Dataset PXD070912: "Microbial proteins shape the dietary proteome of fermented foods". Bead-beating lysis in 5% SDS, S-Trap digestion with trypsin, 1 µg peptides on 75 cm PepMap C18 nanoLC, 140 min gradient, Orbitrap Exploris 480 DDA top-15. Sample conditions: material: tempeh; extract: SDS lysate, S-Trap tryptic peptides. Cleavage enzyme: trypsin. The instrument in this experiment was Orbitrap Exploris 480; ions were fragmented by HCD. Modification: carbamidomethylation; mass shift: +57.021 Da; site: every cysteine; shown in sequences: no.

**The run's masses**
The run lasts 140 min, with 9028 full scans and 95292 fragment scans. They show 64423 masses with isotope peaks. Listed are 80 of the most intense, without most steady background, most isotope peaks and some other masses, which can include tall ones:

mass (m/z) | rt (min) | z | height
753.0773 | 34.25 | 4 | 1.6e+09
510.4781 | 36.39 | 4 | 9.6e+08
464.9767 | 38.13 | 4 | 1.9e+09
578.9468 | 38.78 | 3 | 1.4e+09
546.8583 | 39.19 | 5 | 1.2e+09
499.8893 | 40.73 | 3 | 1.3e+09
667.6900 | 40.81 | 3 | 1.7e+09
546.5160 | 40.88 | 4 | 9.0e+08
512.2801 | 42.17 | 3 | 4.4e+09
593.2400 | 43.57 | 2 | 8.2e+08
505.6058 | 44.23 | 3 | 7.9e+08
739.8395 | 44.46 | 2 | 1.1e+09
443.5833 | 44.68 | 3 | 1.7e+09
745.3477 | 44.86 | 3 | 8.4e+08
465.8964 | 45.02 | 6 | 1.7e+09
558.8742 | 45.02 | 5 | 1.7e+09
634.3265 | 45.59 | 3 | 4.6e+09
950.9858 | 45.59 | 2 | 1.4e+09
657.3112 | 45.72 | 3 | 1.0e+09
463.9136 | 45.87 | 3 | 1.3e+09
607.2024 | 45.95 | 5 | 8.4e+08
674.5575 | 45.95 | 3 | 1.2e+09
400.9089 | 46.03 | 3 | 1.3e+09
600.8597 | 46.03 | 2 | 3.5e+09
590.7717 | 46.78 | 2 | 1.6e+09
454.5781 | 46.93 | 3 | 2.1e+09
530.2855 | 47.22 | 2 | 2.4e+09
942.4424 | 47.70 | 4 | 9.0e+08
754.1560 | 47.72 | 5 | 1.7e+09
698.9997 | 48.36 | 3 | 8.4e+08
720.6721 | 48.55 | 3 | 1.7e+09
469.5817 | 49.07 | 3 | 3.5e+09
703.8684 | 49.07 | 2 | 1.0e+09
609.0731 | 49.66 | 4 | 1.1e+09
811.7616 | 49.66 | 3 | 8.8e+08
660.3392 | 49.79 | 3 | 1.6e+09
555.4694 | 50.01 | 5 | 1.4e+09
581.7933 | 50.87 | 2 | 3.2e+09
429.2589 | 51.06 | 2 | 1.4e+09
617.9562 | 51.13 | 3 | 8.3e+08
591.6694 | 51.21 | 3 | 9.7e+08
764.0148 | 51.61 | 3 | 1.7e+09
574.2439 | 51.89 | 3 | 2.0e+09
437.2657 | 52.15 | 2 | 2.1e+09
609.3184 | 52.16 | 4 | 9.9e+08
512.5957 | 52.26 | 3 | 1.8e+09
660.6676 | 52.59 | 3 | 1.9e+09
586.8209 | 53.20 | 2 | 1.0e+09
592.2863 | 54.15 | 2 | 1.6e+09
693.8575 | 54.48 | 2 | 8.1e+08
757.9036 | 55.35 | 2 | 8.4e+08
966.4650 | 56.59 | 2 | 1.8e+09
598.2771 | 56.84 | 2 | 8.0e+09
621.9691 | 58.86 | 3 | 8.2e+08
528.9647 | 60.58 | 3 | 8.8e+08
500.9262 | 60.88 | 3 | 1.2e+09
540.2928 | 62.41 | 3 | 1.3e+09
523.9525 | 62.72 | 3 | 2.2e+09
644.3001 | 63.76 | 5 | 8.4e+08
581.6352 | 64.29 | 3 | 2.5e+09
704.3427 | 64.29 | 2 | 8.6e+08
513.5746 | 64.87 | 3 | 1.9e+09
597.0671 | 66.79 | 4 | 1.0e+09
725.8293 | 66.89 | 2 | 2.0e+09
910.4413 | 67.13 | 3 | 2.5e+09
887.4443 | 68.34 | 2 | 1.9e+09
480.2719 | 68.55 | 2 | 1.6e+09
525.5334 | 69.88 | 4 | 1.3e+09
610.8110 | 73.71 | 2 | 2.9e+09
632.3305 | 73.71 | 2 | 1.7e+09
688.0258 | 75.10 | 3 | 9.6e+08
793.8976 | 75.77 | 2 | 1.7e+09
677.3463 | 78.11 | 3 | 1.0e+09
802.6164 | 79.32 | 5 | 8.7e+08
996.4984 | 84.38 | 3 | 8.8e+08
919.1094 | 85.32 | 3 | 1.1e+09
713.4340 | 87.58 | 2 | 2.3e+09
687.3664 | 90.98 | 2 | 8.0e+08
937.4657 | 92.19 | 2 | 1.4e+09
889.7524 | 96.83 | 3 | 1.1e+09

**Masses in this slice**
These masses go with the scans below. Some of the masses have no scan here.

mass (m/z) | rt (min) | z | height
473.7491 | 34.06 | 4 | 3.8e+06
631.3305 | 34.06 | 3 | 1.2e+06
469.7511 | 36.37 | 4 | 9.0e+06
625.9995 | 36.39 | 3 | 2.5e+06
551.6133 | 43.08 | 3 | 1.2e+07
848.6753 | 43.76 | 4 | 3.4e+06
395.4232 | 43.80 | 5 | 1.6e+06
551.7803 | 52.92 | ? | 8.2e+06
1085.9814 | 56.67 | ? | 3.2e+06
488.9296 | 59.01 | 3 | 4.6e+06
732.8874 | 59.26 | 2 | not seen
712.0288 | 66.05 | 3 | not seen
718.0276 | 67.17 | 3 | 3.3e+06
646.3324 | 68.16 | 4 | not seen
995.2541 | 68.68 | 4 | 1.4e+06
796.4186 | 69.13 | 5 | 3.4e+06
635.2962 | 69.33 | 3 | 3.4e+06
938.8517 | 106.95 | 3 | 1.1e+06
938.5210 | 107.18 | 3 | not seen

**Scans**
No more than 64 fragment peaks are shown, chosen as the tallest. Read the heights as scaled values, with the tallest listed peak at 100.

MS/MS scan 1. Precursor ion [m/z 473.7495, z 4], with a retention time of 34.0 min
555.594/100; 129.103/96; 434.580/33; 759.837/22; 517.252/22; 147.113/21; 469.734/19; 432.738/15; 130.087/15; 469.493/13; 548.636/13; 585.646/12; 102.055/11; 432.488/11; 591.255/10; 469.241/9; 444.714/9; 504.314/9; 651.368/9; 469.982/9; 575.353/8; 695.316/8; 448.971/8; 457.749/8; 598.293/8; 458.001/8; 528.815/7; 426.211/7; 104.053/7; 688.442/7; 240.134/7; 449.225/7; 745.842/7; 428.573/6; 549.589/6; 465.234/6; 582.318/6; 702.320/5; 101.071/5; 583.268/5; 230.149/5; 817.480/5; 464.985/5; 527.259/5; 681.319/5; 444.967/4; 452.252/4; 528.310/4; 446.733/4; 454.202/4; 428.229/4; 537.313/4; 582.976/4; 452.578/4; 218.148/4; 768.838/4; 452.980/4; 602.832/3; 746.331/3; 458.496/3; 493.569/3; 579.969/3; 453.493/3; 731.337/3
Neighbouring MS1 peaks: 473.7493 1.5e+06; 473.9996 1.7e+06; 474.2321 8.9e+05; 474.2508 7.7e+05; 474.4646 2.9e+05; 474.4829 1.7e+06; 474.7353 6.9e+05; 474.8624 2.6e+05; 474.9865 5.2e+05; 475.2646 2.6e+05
Fragment matches:
mz,ion
147.113,y1
504.314,y4
575.353,y5
688.442,y6
230.149,y6(3+)
817.480,y7
537.313,y9(2+)
602.832,y10(2+)
651.368,y11(2+)
434.580,y11(3+)
548.636,y14(3+)
582.318,y15(3+)
591.255,b5
129.103,y1-H2O
130.087,y1-NH3
528.310,y9-H2O(2+)
527.259,b5-CH4SO
457.749,precursor-CH4SO(4+)
469.241,precursor-H2O(4+)
469.493,precursor-NH3(4+)
101.071,imm Q
102.055,imm E
104.053,imm M
458.001,precursor-CH4SO(4+) M+1
Peptide candidates:
1. M(ox)TARDPMQKELATQKK [0.98]

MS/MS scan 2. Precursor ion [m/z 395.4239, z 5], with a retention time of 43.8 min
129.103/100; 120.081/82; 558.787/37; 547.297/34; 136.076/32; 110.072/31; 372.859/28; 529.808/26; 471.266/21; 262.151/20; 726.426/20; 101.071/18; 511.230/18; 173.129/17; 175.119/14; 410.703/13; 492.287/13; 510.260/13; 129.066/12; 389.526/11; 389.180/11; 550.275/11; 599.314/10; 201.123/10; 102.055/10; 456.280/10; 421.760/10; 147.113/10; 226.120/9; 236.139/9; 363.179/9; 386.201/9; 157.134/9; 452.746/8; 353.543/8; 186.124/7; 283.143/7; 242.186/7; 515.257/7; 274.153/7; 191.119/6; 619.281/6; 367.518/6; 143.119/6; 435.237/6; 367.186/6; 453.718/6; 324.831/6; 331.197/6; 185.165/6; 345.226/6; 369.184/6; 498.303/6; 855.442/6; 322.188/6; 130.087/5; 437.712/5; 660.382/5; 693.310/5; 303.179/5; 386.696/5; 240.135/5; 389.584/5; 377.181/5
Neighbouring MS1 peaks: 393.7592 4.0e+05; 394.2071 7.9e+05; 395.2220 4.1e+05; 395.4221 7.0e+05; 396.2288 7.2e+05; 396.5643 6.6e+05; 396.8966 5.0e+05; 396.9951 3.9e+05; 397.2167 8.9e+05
Fragment matches:
mz,ion
175.119,y1
262.151,y2
377.181,y3
452.746,y8(2+)
510.260,y9(2+)
558.787,y10(2+)
372.859,y10(3+)
550.275,y10-NH3(2+)
185.165,a2
101.071,imm Q
102.055,imm E
120.081,imm F
Peptide candidates:
1. VLKQIGAFPDAEKAKDSR [0.90]

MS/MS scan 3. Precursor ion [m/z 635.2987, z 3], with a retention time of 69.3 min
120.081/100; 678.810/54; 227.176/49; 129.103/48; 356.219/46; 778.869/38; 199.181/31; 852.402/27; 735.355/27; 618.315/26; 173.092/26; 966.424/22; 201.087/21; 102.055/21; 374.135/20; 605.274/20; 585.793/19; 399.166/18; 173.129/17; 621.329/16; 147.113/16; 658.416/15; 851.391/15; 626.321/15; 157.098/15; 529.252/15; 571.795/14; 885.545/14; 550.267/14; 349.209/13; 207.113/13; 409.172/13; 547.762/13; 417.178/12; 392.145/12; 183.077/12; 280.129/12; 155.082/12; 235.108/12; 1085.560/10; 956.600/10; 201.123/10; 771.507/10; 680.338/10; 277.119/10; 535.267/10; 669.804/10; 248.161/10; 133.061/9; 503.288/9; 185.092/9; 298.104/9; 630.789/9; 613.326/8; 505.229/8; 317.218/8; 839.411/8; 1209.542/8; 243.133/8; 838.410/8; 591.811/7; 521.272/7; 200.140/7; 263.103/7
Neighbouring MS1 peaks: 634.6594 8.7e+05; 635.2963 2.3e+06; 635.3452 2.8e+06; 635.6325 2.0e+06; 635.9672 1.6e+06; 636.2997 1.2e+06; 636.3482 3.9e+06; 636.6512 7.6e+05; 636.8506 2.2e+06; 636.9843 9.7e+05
Fragment matches:
mz,ion
147.113,y1
248.161,y2
349.209,y3
851.391,y8
966.424,y9
547.762,y10(2+)
1209.542,y11
605.274,y11(2+)
678.810,y12(2+)
735.355,y13(2+)
778.869,y14(2+)
852.402,y15(2+)
201.087,b2
129.103,y1-H2O
669.804,y12-H2O(2+)
183.077,b2-H2O
417.178,b4-H2O
102.055,a1
173.092,a2
173.129,internal SL-CO
201.123,internal SL
207.113,internal FS-CO
235.108,internal FS
263.103,internal FD
120.081,imm F
Peptide candidates:
1. EAFSLFDKDGDGCITTK [0.99]

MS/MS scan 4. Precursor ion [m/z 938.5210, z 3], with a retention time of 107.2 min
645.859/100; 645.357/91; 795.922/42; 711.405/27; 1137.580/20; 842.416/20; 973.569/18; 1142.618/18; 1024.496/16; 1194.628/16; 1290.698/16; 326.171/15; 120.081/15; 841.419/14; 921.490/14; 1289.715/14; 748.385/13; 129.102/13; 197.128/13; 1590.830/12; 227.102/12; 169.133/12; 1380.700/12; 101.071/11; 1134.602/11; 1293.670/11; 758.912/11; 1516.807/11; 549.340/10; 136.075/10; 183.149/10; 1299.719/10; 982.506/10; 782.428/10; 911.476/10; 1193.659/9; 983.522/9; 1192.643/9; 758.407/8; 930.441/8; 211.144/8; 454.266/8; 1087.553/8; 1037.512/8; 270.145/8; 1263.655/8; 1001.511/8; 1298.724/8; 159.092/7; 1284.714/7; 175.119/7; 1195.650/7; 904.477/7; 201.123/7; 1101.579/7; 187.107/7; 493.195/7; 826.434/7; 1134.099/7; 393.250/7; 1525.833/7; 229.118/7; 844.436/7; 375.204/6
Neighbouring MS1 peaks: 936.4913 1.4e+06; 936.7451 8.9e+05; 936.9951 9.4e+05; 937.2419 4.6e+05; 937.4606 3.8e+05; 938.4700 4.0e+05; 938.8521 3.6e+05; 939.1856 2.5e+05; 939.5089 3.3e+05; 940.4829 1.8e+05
Fragment matches:
mz,ion
711.405,y6
782.428,y7
911.476,y8
982.506,y9
1192.643,y11
1289.715,y12
645.357,y12(2+)
758.407,y14(2+)
229.118,b2
326.171,b3
973.569,b10
1298.724,b13
129.102,y1-H2O
1284.714,y25-NH3(2+)
201.123,a2
393.250,internal PVPV
549.340,internal PVPALA
101.071,imm Q
645.859,y12(2+) M+1
758.912,y14(2+) M+1
1299.719,b13 M+1
Peptide candidates:
1. VEPVPVPALAPVEPEPPLAEAPPLEQK [0.90]

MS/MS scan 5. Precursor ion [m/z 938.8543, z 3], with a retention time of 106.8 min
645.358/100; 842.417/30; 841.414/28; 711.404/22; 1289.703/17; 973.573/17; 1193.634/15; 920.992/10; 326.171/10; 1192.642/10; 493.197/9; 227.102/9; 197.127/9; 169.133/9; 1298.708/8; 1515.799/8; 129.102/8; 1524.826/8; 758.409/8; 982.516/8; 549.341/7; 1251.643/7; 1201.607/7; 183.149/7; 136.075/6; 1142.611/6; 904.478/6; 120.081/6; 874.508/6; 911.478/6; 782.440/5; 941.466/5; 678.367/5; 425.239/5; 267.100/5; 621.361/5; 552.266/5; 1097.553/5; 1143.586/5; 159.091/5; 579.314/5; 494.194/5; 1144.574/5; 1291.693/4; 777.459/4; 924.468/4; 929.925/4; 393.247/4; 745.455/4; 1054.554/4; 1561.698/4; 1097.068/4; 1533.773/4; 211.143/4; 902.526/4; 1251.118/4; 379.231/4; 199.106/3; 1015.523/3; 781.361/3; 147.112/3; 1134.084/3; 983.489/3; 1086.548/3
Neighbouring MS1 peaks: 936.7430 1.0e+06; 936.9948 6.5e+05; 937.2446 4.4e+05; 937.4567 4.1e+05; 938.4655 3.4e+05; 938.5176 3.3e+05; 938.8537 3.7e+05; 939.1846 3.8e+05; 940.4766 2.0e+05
Fragment matches:
mz,ion
147.112,y1
711.404,y6
782.440,y7
911.478,y8
982.516,y9
1192.642,y11
1289.703,y12
645.358,y12(2+)
1515.799,y14
758.409,y14(2+)
920.992,y17(2+)
326.171,b3
425.239,b4
621.361,b6
902.526,b9
973.573,b10
1524.826,b15
129.102,y1-H2O
169.133,internal PV-CO
183.149,internal PL-CO
197.127,internal PV
199.106,internal EP-CO
211.143,internal PL
227.102,internal EP
379.231,internal PPLA
393.247,internal PVPV
549.341,internal PVPALA
552.266,internal PVEPE
579.314,internal PPLAEA
Peptide candidates:
1. VEPVPVPALAPVEPEPPLAEAPPLEQK with an M+1 precursor [0.99]

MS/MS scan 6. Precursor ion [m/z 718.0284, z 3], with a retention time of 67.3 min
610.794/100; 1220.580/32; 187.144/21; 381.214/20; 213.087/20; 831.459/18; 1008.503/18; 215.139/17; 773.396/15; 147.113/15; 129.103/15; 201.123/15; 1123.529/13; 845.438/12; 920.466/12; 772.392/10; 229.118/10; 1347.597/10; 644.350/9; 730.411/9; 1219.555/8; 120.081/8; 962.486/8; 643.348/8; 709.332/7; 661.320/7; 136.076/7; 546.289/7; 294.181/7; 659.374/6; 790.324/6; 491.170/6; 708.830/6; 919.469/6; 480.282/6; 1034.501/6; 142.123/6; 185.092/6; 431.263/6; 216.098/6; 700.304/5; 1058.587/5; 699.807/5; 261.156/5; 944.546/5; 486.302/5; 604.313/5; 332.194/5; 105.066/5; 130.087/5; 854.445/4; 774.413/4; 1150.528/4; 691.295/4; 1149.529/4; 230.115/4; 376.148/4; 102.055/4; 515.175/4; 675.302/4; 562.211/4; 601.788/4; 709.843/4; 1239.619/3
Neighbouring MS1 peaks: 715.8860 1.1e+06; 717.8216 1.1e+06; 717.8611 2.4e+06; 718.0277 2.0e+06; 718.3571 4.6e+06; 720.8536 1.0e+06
Fragment matches:
mz,ion
147.113,y1
486.302,y4
1239.619,y10
854.445,y15(2+)
962.486,y17(2+)
229.118,b2
129.103,y1-H2O
130.087,y1-NH3
845.438,y15-H2O(2+)
201.123,a2
102.055,imm E
Peptide candidates:
1. VESEGGLIQTWNSQHPELK [0.90]
Probably co-isolated: LTPDYDALDVANK (2+, m/z 717.86): b2 215.139, y2 261.156, y3 332.194, y4 431.263, y5 546.289, y6 659.374, y7 730.411, y9 1008.503, y10 1123.529, y11 1220.580

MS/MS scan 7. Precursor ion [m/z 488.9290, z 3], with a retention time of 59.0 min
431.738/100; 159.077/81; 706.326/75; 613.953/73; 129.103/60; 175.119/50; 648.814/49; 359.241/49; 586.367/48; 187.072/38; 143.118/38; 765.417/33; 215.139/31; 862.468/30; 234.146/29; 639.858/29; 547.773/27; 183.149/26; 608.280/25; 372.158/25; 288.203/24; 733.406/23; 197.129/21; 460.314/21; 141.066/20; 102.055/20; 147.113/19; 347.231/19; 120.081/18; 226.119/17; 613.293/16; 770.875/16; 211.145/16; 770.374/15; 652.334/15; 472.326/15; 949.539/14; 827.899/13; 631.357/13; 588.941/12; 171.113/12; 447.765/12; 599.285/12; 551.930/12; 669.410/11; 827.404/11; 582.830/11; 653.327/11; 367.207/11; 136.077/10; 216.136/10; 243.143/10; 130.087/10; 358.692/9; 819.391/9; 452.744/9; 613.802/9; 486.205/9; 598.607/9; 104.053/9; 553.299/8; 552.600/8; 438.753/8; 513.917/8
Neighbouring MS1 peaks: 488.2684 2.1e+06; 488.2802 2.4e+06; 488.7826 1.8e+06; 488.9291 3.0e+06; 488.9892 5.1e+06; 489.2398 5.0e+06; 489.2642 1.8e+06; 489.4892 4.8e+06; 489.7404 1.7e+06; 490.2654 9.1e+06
Fragment matches:
mz,ion
147.113,y1
234.146,y2
347.231,y3
460.314,y4
949.539,y8
582.830,y10(2+)
639.858,y11(2+)
187.072,b2
129.103,y1-H2O
130.087,y1-NH3
216.136,y2-H2O
159.077,a2
102.055,imm E
120.081,imm F
Peptide candidates:
1. DANSKFENVILSK [0.99]

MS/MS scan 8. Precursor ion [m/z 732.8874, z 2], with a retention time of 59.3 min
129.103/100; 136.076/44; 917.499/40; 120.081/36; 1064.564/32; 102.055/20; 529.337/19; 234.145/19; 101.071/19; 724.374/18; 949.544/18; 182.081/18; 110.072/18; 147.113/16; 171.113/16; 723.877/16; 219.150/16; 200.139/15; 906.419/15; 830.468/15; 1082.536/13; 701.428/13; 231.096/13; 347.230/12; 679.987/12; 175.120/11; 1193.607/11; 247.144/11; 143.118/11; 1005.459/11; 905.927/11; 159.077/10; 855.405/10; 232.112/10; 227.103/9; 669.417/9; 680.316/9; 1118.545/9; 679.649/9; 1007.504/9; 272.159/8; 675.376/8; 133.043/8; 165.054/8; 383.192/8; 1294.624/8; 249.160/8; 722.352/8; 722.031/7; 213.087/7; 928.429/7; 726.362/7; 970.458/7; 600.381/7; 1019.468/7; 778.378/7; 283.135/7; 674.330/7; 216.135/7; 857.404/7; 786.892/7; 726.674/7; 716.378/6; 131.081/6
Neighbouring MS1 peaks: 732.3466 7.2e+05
Same neutral mass as scan 7, at another charge and at about the same time. The peaks in common include that scan's y1, y2, y3 and y8.
Fragment matches:
mz,ion
147.113,y1
234.145,y2
347.230,y3
949.544,y8
675.376,y12(2+)
1005.459,b9
1118.545,b10
129.103,y1-H2O
216.135,y2-H2O
159.077,a2
723.877,precursor-H2O(2+)
724.374,precursor-NH3(2+)
102.055,imm E
120.081,imm F
Peptide candidates:
1. DANSKFENVILSK [0.99]

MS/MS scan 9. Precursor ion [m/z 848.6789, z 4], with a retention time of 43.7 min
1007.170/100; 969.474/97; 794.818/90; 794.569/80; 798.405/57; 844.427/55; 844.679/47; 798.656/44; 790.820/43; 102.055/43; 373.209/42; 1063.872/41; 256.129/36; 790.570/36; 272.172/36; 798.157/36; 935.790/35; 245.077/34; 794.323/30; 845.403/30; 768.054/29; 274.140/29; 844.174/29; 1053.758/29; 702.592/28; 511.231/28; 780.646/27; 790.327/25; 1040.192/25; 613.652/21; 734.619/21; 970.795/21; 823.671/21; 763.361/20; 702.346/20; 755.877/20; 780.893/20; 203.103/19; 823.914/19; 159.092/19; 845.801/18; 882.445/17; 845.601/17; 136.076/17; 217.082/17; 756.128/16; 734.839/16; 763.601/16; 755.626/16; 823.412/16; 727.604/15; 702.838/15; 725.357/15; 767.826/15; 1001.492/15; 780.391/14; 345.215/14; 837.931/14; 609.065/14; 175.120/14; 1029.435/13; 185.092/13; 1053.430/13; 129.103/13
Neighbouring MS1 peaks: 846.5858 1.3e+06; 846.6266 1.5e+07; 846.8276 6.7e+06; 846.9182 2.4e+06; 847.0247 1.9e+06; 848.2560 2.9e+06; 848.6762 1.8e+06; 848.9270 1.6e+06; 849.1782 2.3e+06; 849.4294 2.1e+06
Fragment matches:
mz,ion
175.120,y1
511.231,y8(2+)
725.357,y19(3+)
768.054,y20(3+)
882.445,y23(3+)
935.790,y24(3+)
969.474,y25(3+)
1007.170,y26(3+)
1040.192,y27(3+)
780.391,y27(4+)
1063.872,y28(3+)
798.157,y28(4+)
823.412,y29(4+)
203.103,b2
274.140,b3
373.209,b4
185.092,b2-H2O
256.129,b3-H2O
345.215,a4
844.174,precursor-H2O(4+)
844.427,precursor-NH3(4+)
102.055,imm E
780.646,y27(4+) M+1
780.893,y27(4+) M+2
798.405,y28(4+) M+1
798.656,y28(4+) M+2
844.679,precursor-NH3(4+) M+1
Peptide candidates:
1. TTAVITCTLEKGGGTQKPIREEERESESER [0.90]

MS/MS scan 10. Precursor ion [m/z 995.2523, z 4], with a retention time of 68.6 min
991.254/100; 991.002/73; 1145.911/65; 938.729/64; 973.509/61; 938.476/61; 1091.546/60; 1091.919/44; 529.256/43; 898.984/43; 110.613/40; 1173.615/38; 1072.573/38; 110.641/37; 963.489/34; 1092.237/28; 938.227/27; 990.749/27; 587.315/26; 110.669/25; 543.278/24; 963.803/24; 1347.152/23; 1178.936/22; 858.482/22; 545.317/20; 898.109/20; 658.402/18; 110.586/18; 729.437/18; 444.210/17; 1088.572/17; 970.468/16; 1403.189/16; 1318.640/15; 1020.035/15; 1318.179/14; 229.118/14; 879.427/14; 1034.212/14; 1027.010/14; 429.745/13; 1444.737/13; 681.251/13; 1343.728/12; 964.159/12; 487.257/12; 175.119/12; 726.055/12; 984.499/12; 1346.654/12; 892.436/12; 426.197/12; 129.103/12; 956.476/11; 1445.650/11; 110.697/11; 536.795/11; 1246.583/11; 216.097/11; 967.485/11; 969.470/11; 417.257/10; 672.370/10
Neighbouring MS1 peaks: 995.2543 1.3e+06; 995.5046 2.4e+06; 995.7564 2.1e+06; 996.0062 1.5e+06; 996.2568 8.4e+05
Fragment matches:
mz,ion
175.119,y1
417.257,y3
545.317,y4
658.402,y5
729.437,y6
858.482,y7
429.745,y7(2+)
973.509,y8
487.257,y8(2+)
1072.573,y9
536.795,y9(2+)
1173.615,y10
587.315,y10(2+)
1343.728,y12
672.370,y12(2+)
898.984,y16(2+)
963.489,y17(2+)
1020.035,y18(2+)
1088.572,y19(2+)
726.055,y19(3+)
1034.212,y27(3+)
1091.546,y29(3+)
1145.911,y30(3+)
1178.936,y31(3+)
938.227,y33(4+)
229.118,b2
444.210,b4
543.278,b5
970.468,b17(2+)
1027.010,b18(2+)
1346.654,b24(2+)
898.109,b24(3+)
1403.189,b25(2+)
969.470,b26(3+)
956.476,y8-NH3
426.197,b4-H2O
990.749,precursor-H2O(4+)
991.002,precursor-NH3(4+)
216.097,internal SQ
938.476,y33(4+) M+1
938.729,y33(4+) M+2
991.254,precursor-NH3(4+) M+1
1347.152,b24(2+) M+1
Peptide candidates:
1. LDSQVYGDHTSQITKEHLEPNLEGLTVDEAIQNKR [0.99]

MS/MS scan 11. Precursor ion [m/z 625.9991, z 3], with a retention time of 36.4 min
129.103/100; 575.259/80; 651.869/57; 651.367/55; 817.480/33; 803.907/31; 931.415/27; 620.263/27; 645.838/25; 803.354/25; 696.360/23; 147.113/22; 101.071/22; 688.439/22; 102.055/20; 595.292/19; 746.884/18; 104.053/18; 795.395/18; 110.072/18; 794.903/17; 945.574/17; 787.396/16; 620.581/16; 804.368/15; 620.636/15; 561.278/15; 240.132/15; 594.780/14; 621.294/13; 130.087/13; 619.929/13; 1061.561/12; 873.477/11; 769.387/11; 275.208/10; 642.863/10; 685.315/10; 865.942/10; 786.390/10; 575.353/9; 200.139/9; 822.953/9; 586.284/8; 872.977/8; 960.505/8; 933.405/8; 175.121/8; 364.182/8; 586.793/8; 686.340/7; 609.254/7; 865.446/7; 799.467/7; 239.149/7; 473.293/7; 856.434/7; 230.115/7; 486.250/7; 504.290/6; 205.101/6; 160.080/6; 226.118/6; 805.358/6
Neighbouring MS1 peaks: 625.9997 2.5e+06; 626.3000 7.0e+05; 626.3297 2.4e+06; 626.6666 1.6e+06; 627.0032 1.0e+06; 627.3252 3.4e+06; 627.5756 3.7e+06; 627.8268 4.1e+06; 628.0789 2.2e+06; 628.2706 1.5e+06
Compared with scan 1, the neutral mass is about 15.99 Da lighter. Shared peaks include scan 1's y1, y5, y6, y7 and y11(2+). Moved by the same mass: that scan's b5 to 575.259.
Fragment matches:
mz,ion
147.113,y1
275.208,y2
575.353,y5
688.439,y6
817.480,y7
945.574,y8
473.293,y8(2+)
651.367,y11(2+)
872.977,y15(2+)
575.259,b5
803.354,b7
931.415,b8
594.780,b10(2+)
865.446,b15(2+)
129.103,y1-H2O
130.087,y1-NH3
799.467,y7-H2O
856.434,b15-H2O(2+)
205.101,a2
101.071,imm Q
102.055,imm E
104.053,imm M
651.869,y11(2+) M+1
865.942,b15(2+) M+1
873.477,y15(2+) M+1
Peptide candidates:
1. MTARDPMQKELATQKK [0.99]

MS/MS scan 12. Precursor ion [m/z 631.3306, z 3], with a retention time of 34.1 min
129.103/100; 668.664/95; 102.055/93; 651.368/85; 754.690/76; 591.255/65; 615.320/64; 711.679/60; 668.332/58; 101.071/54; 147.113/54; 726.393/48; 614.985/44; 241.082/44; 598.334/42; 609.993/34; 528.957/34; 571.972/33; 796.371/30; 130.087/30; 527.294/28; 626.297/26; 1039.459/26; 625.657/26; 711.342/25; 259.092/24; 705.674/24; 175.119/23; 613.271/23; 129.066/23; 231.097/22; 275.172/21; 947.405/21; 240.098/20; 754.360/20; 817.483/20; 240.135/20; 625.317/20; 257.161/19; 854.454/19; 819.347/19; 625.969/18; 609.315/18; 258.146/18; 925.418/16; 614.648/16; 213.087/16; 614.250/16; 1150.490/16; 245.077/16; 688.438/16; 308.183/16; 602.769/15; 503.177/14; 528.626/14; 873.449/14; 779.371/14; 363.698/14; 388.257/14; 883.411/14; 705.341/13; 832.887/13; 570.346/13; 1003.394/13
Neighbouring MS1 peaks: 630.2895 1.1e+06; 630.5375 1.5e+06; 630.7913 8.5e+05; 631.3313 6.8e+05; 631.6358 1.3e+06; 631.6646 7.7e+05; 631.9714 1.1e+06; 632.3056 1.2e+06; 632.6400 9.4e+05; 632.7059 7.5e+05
Same neutral mass as scan 1, in a different charge state and at about the same time. Recurring here: that scan's b5, y1, y6, y7 and y11(2+).
Fragment matches:
mz,ion
147.113,y1
688.438,y6
817.483,y7
651.368,y11(2+)
591.255,b5
819.347,b7
947.405,b8
602.769,b10(2+)
873.449,b15(2+)
129.103,y1-H2O
130.087,y1-NH3
883.411,b8-CH4SO
609.993,precursor-CH4SO(3+)
625.317,precursor-H2O(3+)
625.657,precursor-NH3(3+)
101.071,imm Q
102.055,imm E
Peptide candidates:
1. M(ox)TARDPMQKELATQKK [0.90]

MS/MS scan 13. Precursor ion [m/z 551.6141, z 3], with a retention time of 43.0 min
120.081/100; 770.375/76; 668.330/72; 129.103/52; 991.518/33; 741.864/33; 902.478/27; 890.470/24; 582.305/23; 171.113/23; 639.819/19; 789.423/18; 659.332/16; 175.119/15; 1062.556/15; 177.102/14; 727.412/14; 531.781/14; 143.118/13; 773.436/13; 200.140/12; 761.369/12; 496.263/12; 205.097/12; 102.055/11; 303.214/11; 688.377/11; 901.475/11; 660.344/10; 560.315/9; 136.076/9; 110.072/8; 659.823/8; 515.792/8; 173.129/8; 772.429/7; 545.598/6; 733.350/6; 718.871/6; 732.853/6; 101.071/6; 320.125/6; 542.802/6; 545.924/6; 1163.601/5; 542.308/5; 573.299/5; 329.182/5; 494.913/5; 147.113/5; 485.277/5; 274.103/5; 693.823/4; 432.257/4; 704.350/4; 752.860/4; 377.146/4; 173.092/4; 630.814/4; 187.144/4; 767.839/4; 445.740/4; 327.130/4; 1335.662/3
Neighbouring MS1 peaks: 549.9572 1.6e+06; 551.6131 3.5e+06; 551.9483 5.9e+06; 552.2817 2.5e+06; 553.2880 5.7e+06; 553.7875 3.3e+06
Fragment matches:
mz,ion
175.119,y1
303.214,y2
432.257,y3
560.315,y4
688.377,y5
789.423,y6
890.470,y7
445.740,y7(2+)
991.518,y8
496.263,y8(2+)
1062.556,y9
531.781,y9(2+)
1163.601,y10
582.305,y10(2+)
639.819,y11(2+)
1335.662,y12
668.330,y12(2+)
741.864,y13(2+)
494.913,y13(3+)
770.375,y14(2+)
171.113,b2
542.308,y4-H2O
573.299,y10-H2O(2+)
630.814,y11-H2O(2+)
659.823,y12-NH3(2+)
732.853,y13-H2O(2+)
733.350,y13-NH3(2+)
761.369,y14-H2O(2+)
143.118,a2
173.092,internal TA
177.102,internal GF-CO
205.097,internal GF
274.103,internal GDT
320.125,internal FGD
377.146,internal GFGD
101.071,imm Q
102.055,imm E
120.081,imm F
Peptide candidates:
1. LGFGDTATTTQQEKR [0.99]

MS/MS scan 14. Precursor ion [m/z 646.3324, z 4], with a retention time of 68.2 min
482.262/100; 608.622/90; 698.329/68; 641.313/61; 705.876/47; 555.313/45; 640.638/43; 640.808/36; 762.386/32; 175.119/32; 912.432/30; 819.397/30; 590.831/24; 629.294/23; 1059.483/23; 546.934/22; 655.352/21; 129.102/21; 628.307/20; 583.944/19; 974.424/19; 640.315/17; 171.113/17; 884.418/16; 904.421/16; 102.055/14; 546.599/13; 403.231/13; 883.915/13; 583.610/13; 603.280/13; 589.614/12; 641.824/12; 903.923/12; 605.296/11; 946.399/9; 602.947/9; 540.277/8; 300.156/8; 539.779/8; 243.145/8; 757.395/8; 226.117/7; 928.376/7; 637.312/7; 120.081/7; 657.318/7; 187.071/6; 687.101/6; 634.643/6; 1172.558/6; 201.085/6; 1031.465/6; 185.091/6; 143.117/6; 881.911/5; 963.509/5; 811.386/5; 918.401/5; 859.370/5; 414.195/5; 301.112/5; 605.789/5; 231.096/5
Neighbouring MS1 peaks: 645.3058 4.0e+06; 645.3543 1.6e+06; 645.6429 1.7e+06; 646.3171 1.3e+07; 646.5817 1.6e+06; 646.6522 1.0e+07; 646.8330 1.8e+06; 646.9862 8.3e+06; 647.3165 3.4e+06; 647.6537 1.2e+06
Fragment matches:
mz,ion
175.119,y1
555.313,y10(2+)
590.831,y11(2+)
655.352,y12(2+)
705.876,y13(2+)
185.091,b2
859.370,b7
946.399,b8
1059.483,b9
1172.558,b10
637.312,b11(2+)
928.376,b8-H2O
628.307,b11-H2O(2+)
918.401,a8
641.824,precursor-H2O(4+)
102.055,imm E
Peptide candidates:
1. (ac)-AAEMERESLITEAPNAPVTAQRR [0.90]

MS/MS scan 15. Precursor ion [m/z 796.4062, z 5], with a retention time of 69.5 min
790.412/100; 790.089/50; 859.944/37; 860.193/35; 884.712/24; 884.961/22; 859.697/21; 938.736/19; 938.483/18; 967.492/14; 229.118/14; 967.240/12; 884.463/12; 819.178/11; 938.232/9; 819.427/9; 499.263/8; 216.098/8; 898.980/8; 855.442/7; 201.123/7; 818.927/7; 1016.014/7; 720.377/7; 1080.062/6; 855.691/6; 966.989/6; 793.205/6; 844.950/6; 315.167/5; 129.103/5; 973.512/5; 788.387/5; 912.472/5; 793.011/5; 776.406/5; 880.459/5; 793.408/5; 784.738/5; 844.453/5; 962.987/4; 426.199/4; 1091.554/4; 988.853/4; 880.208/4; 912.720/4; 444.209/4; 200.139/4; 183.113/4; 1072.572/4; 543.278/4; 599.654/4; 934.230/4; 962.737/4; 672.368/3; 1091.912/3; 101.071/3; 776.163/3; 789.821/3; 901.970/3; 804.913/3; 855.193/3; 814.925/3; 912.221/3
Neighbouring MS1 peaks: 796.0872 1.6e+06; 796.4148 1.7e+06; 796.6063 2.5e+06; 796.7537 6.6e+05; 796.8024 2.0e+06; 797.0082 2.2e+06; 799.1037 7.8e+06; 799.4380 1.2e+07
Same neutral mass as scan 10, in a different charge state. The peaks in common include that scan's b2, b4, b5, y8, y9, y12(2+), y16(2+) and y29(3+).
Fragment matches:
mz,ion
973.512,y8
1072.572,y9
672.368,y12(2+)
898.980,y16(2+)
599.654,y16(3+)
1091.554,y29(3+)
229.118,b2
444.209,b4
543.278,b5
1080.062,y19-NH3(2+)
426.199,b4-H2O
201.123,a2
101.071,imm Q
Peptide candidates:
1. LDSQVYGDHTSQITKEHLEPNLEGLTVDEAIQNKR [0.60]
2. none of these [0.40]

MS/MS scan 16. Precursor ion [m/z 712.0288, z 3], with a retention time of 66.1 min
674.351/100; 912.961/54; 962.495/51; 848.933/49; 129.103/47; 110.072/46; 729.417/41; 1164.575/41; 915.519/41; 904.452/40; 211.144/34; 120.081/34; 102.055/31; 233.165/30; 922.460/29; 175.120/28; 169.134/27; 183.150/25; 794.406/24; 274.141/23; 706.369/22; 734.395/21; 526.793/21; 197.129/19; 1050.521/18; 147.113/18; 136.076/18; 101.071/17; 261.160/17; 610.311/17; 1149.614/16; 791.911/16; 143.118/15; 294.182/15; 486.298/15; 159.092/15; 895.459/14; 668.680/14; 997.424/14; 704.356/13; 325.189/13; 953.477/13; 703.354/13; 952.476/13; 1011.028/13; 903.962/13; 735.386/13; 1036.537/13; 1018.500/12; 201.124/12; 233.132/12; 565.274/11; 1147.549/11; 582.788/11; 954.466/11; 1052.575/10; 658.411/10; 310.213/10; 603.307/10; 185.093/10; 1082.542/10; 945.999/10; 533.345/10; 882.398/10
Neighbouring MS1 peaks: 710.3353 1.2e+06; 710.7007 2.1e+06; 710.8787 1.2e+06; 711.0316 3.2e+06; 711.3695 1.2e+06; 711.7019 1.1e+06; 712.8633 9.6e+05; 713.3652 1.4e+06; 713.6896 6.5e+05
Fragment matches:
mz,ion
147.113,y1
486.298,y4
952.476,y8
953.477,y17(2+)
895.459,b9
129.103,y1-H2O
734.395,y6-NH3
1164.575,b11-H2O
201.124,a2
101.071,imm Q
102.055,imm E
110.072,imm H
159.092,imm W
Peptide candidates:
1. VES(-h2o)EGGLIQTWNSQHPELK [0.10]
2. VESEGGLIQT(-h2o)WNSQHPELK [0.10]
3. VESE(-h2o)GGLIQTWNSQHPELK [0.05]
4. VE(-h2o)SEGGLIQTWNSQHPELK [0.05]
5. none of these [0.70]

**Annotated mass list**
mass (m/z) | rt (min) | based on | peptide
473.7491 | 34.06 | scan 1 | M(ox)TARDPMQKELATQKK
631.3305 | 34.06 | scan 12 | M(ox)TARDPMQKELATQKK
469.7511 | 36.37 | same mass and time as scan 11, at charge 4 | MTARDPMQKELATQKK
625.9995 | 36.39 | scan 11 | MTARDPMQKELATQKK
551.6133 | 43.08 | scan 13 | LGFGDTATTTQQEKR
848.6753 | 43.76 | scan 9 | TTAVITCTLEKGGGTQKPIREEERESESER
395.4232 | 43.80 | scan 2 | VLKQIGAFPDAEKAKDSR
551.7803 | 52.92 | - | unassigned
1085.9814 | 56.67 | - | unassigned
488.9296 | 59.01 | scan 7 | DANSKFENVILSK
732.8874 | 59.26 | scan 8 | DANSKFENVILSK
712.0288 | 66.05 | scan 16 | VES(-h2o)EGGLIQTWNSQHPELK (only a guess)
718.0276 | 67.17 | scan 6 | VESEGGLIQTWNSQHPELK
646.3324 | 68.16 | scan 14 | (ac)-AAEMERESLITEAPNAPVTAQRR
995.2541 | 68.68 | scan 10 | LDSQVYGDHTSQITKEHLEPNLEGLTVDEAIQNKR
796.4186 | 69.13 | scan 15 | LDSQVYGDHTSQITKEHLEPNLEGLTVDEAIQNKR (uncertain)
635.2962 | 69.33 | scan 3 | EAFSLFDKDGDGCITTK
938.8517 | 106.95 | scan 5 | VEPVPVPALAPVEPEPPLAEAPPLEQK with an M+1 precursor
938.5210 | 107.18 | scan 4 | VEPVPVPALAPVEPEPPLAEAPPLEQK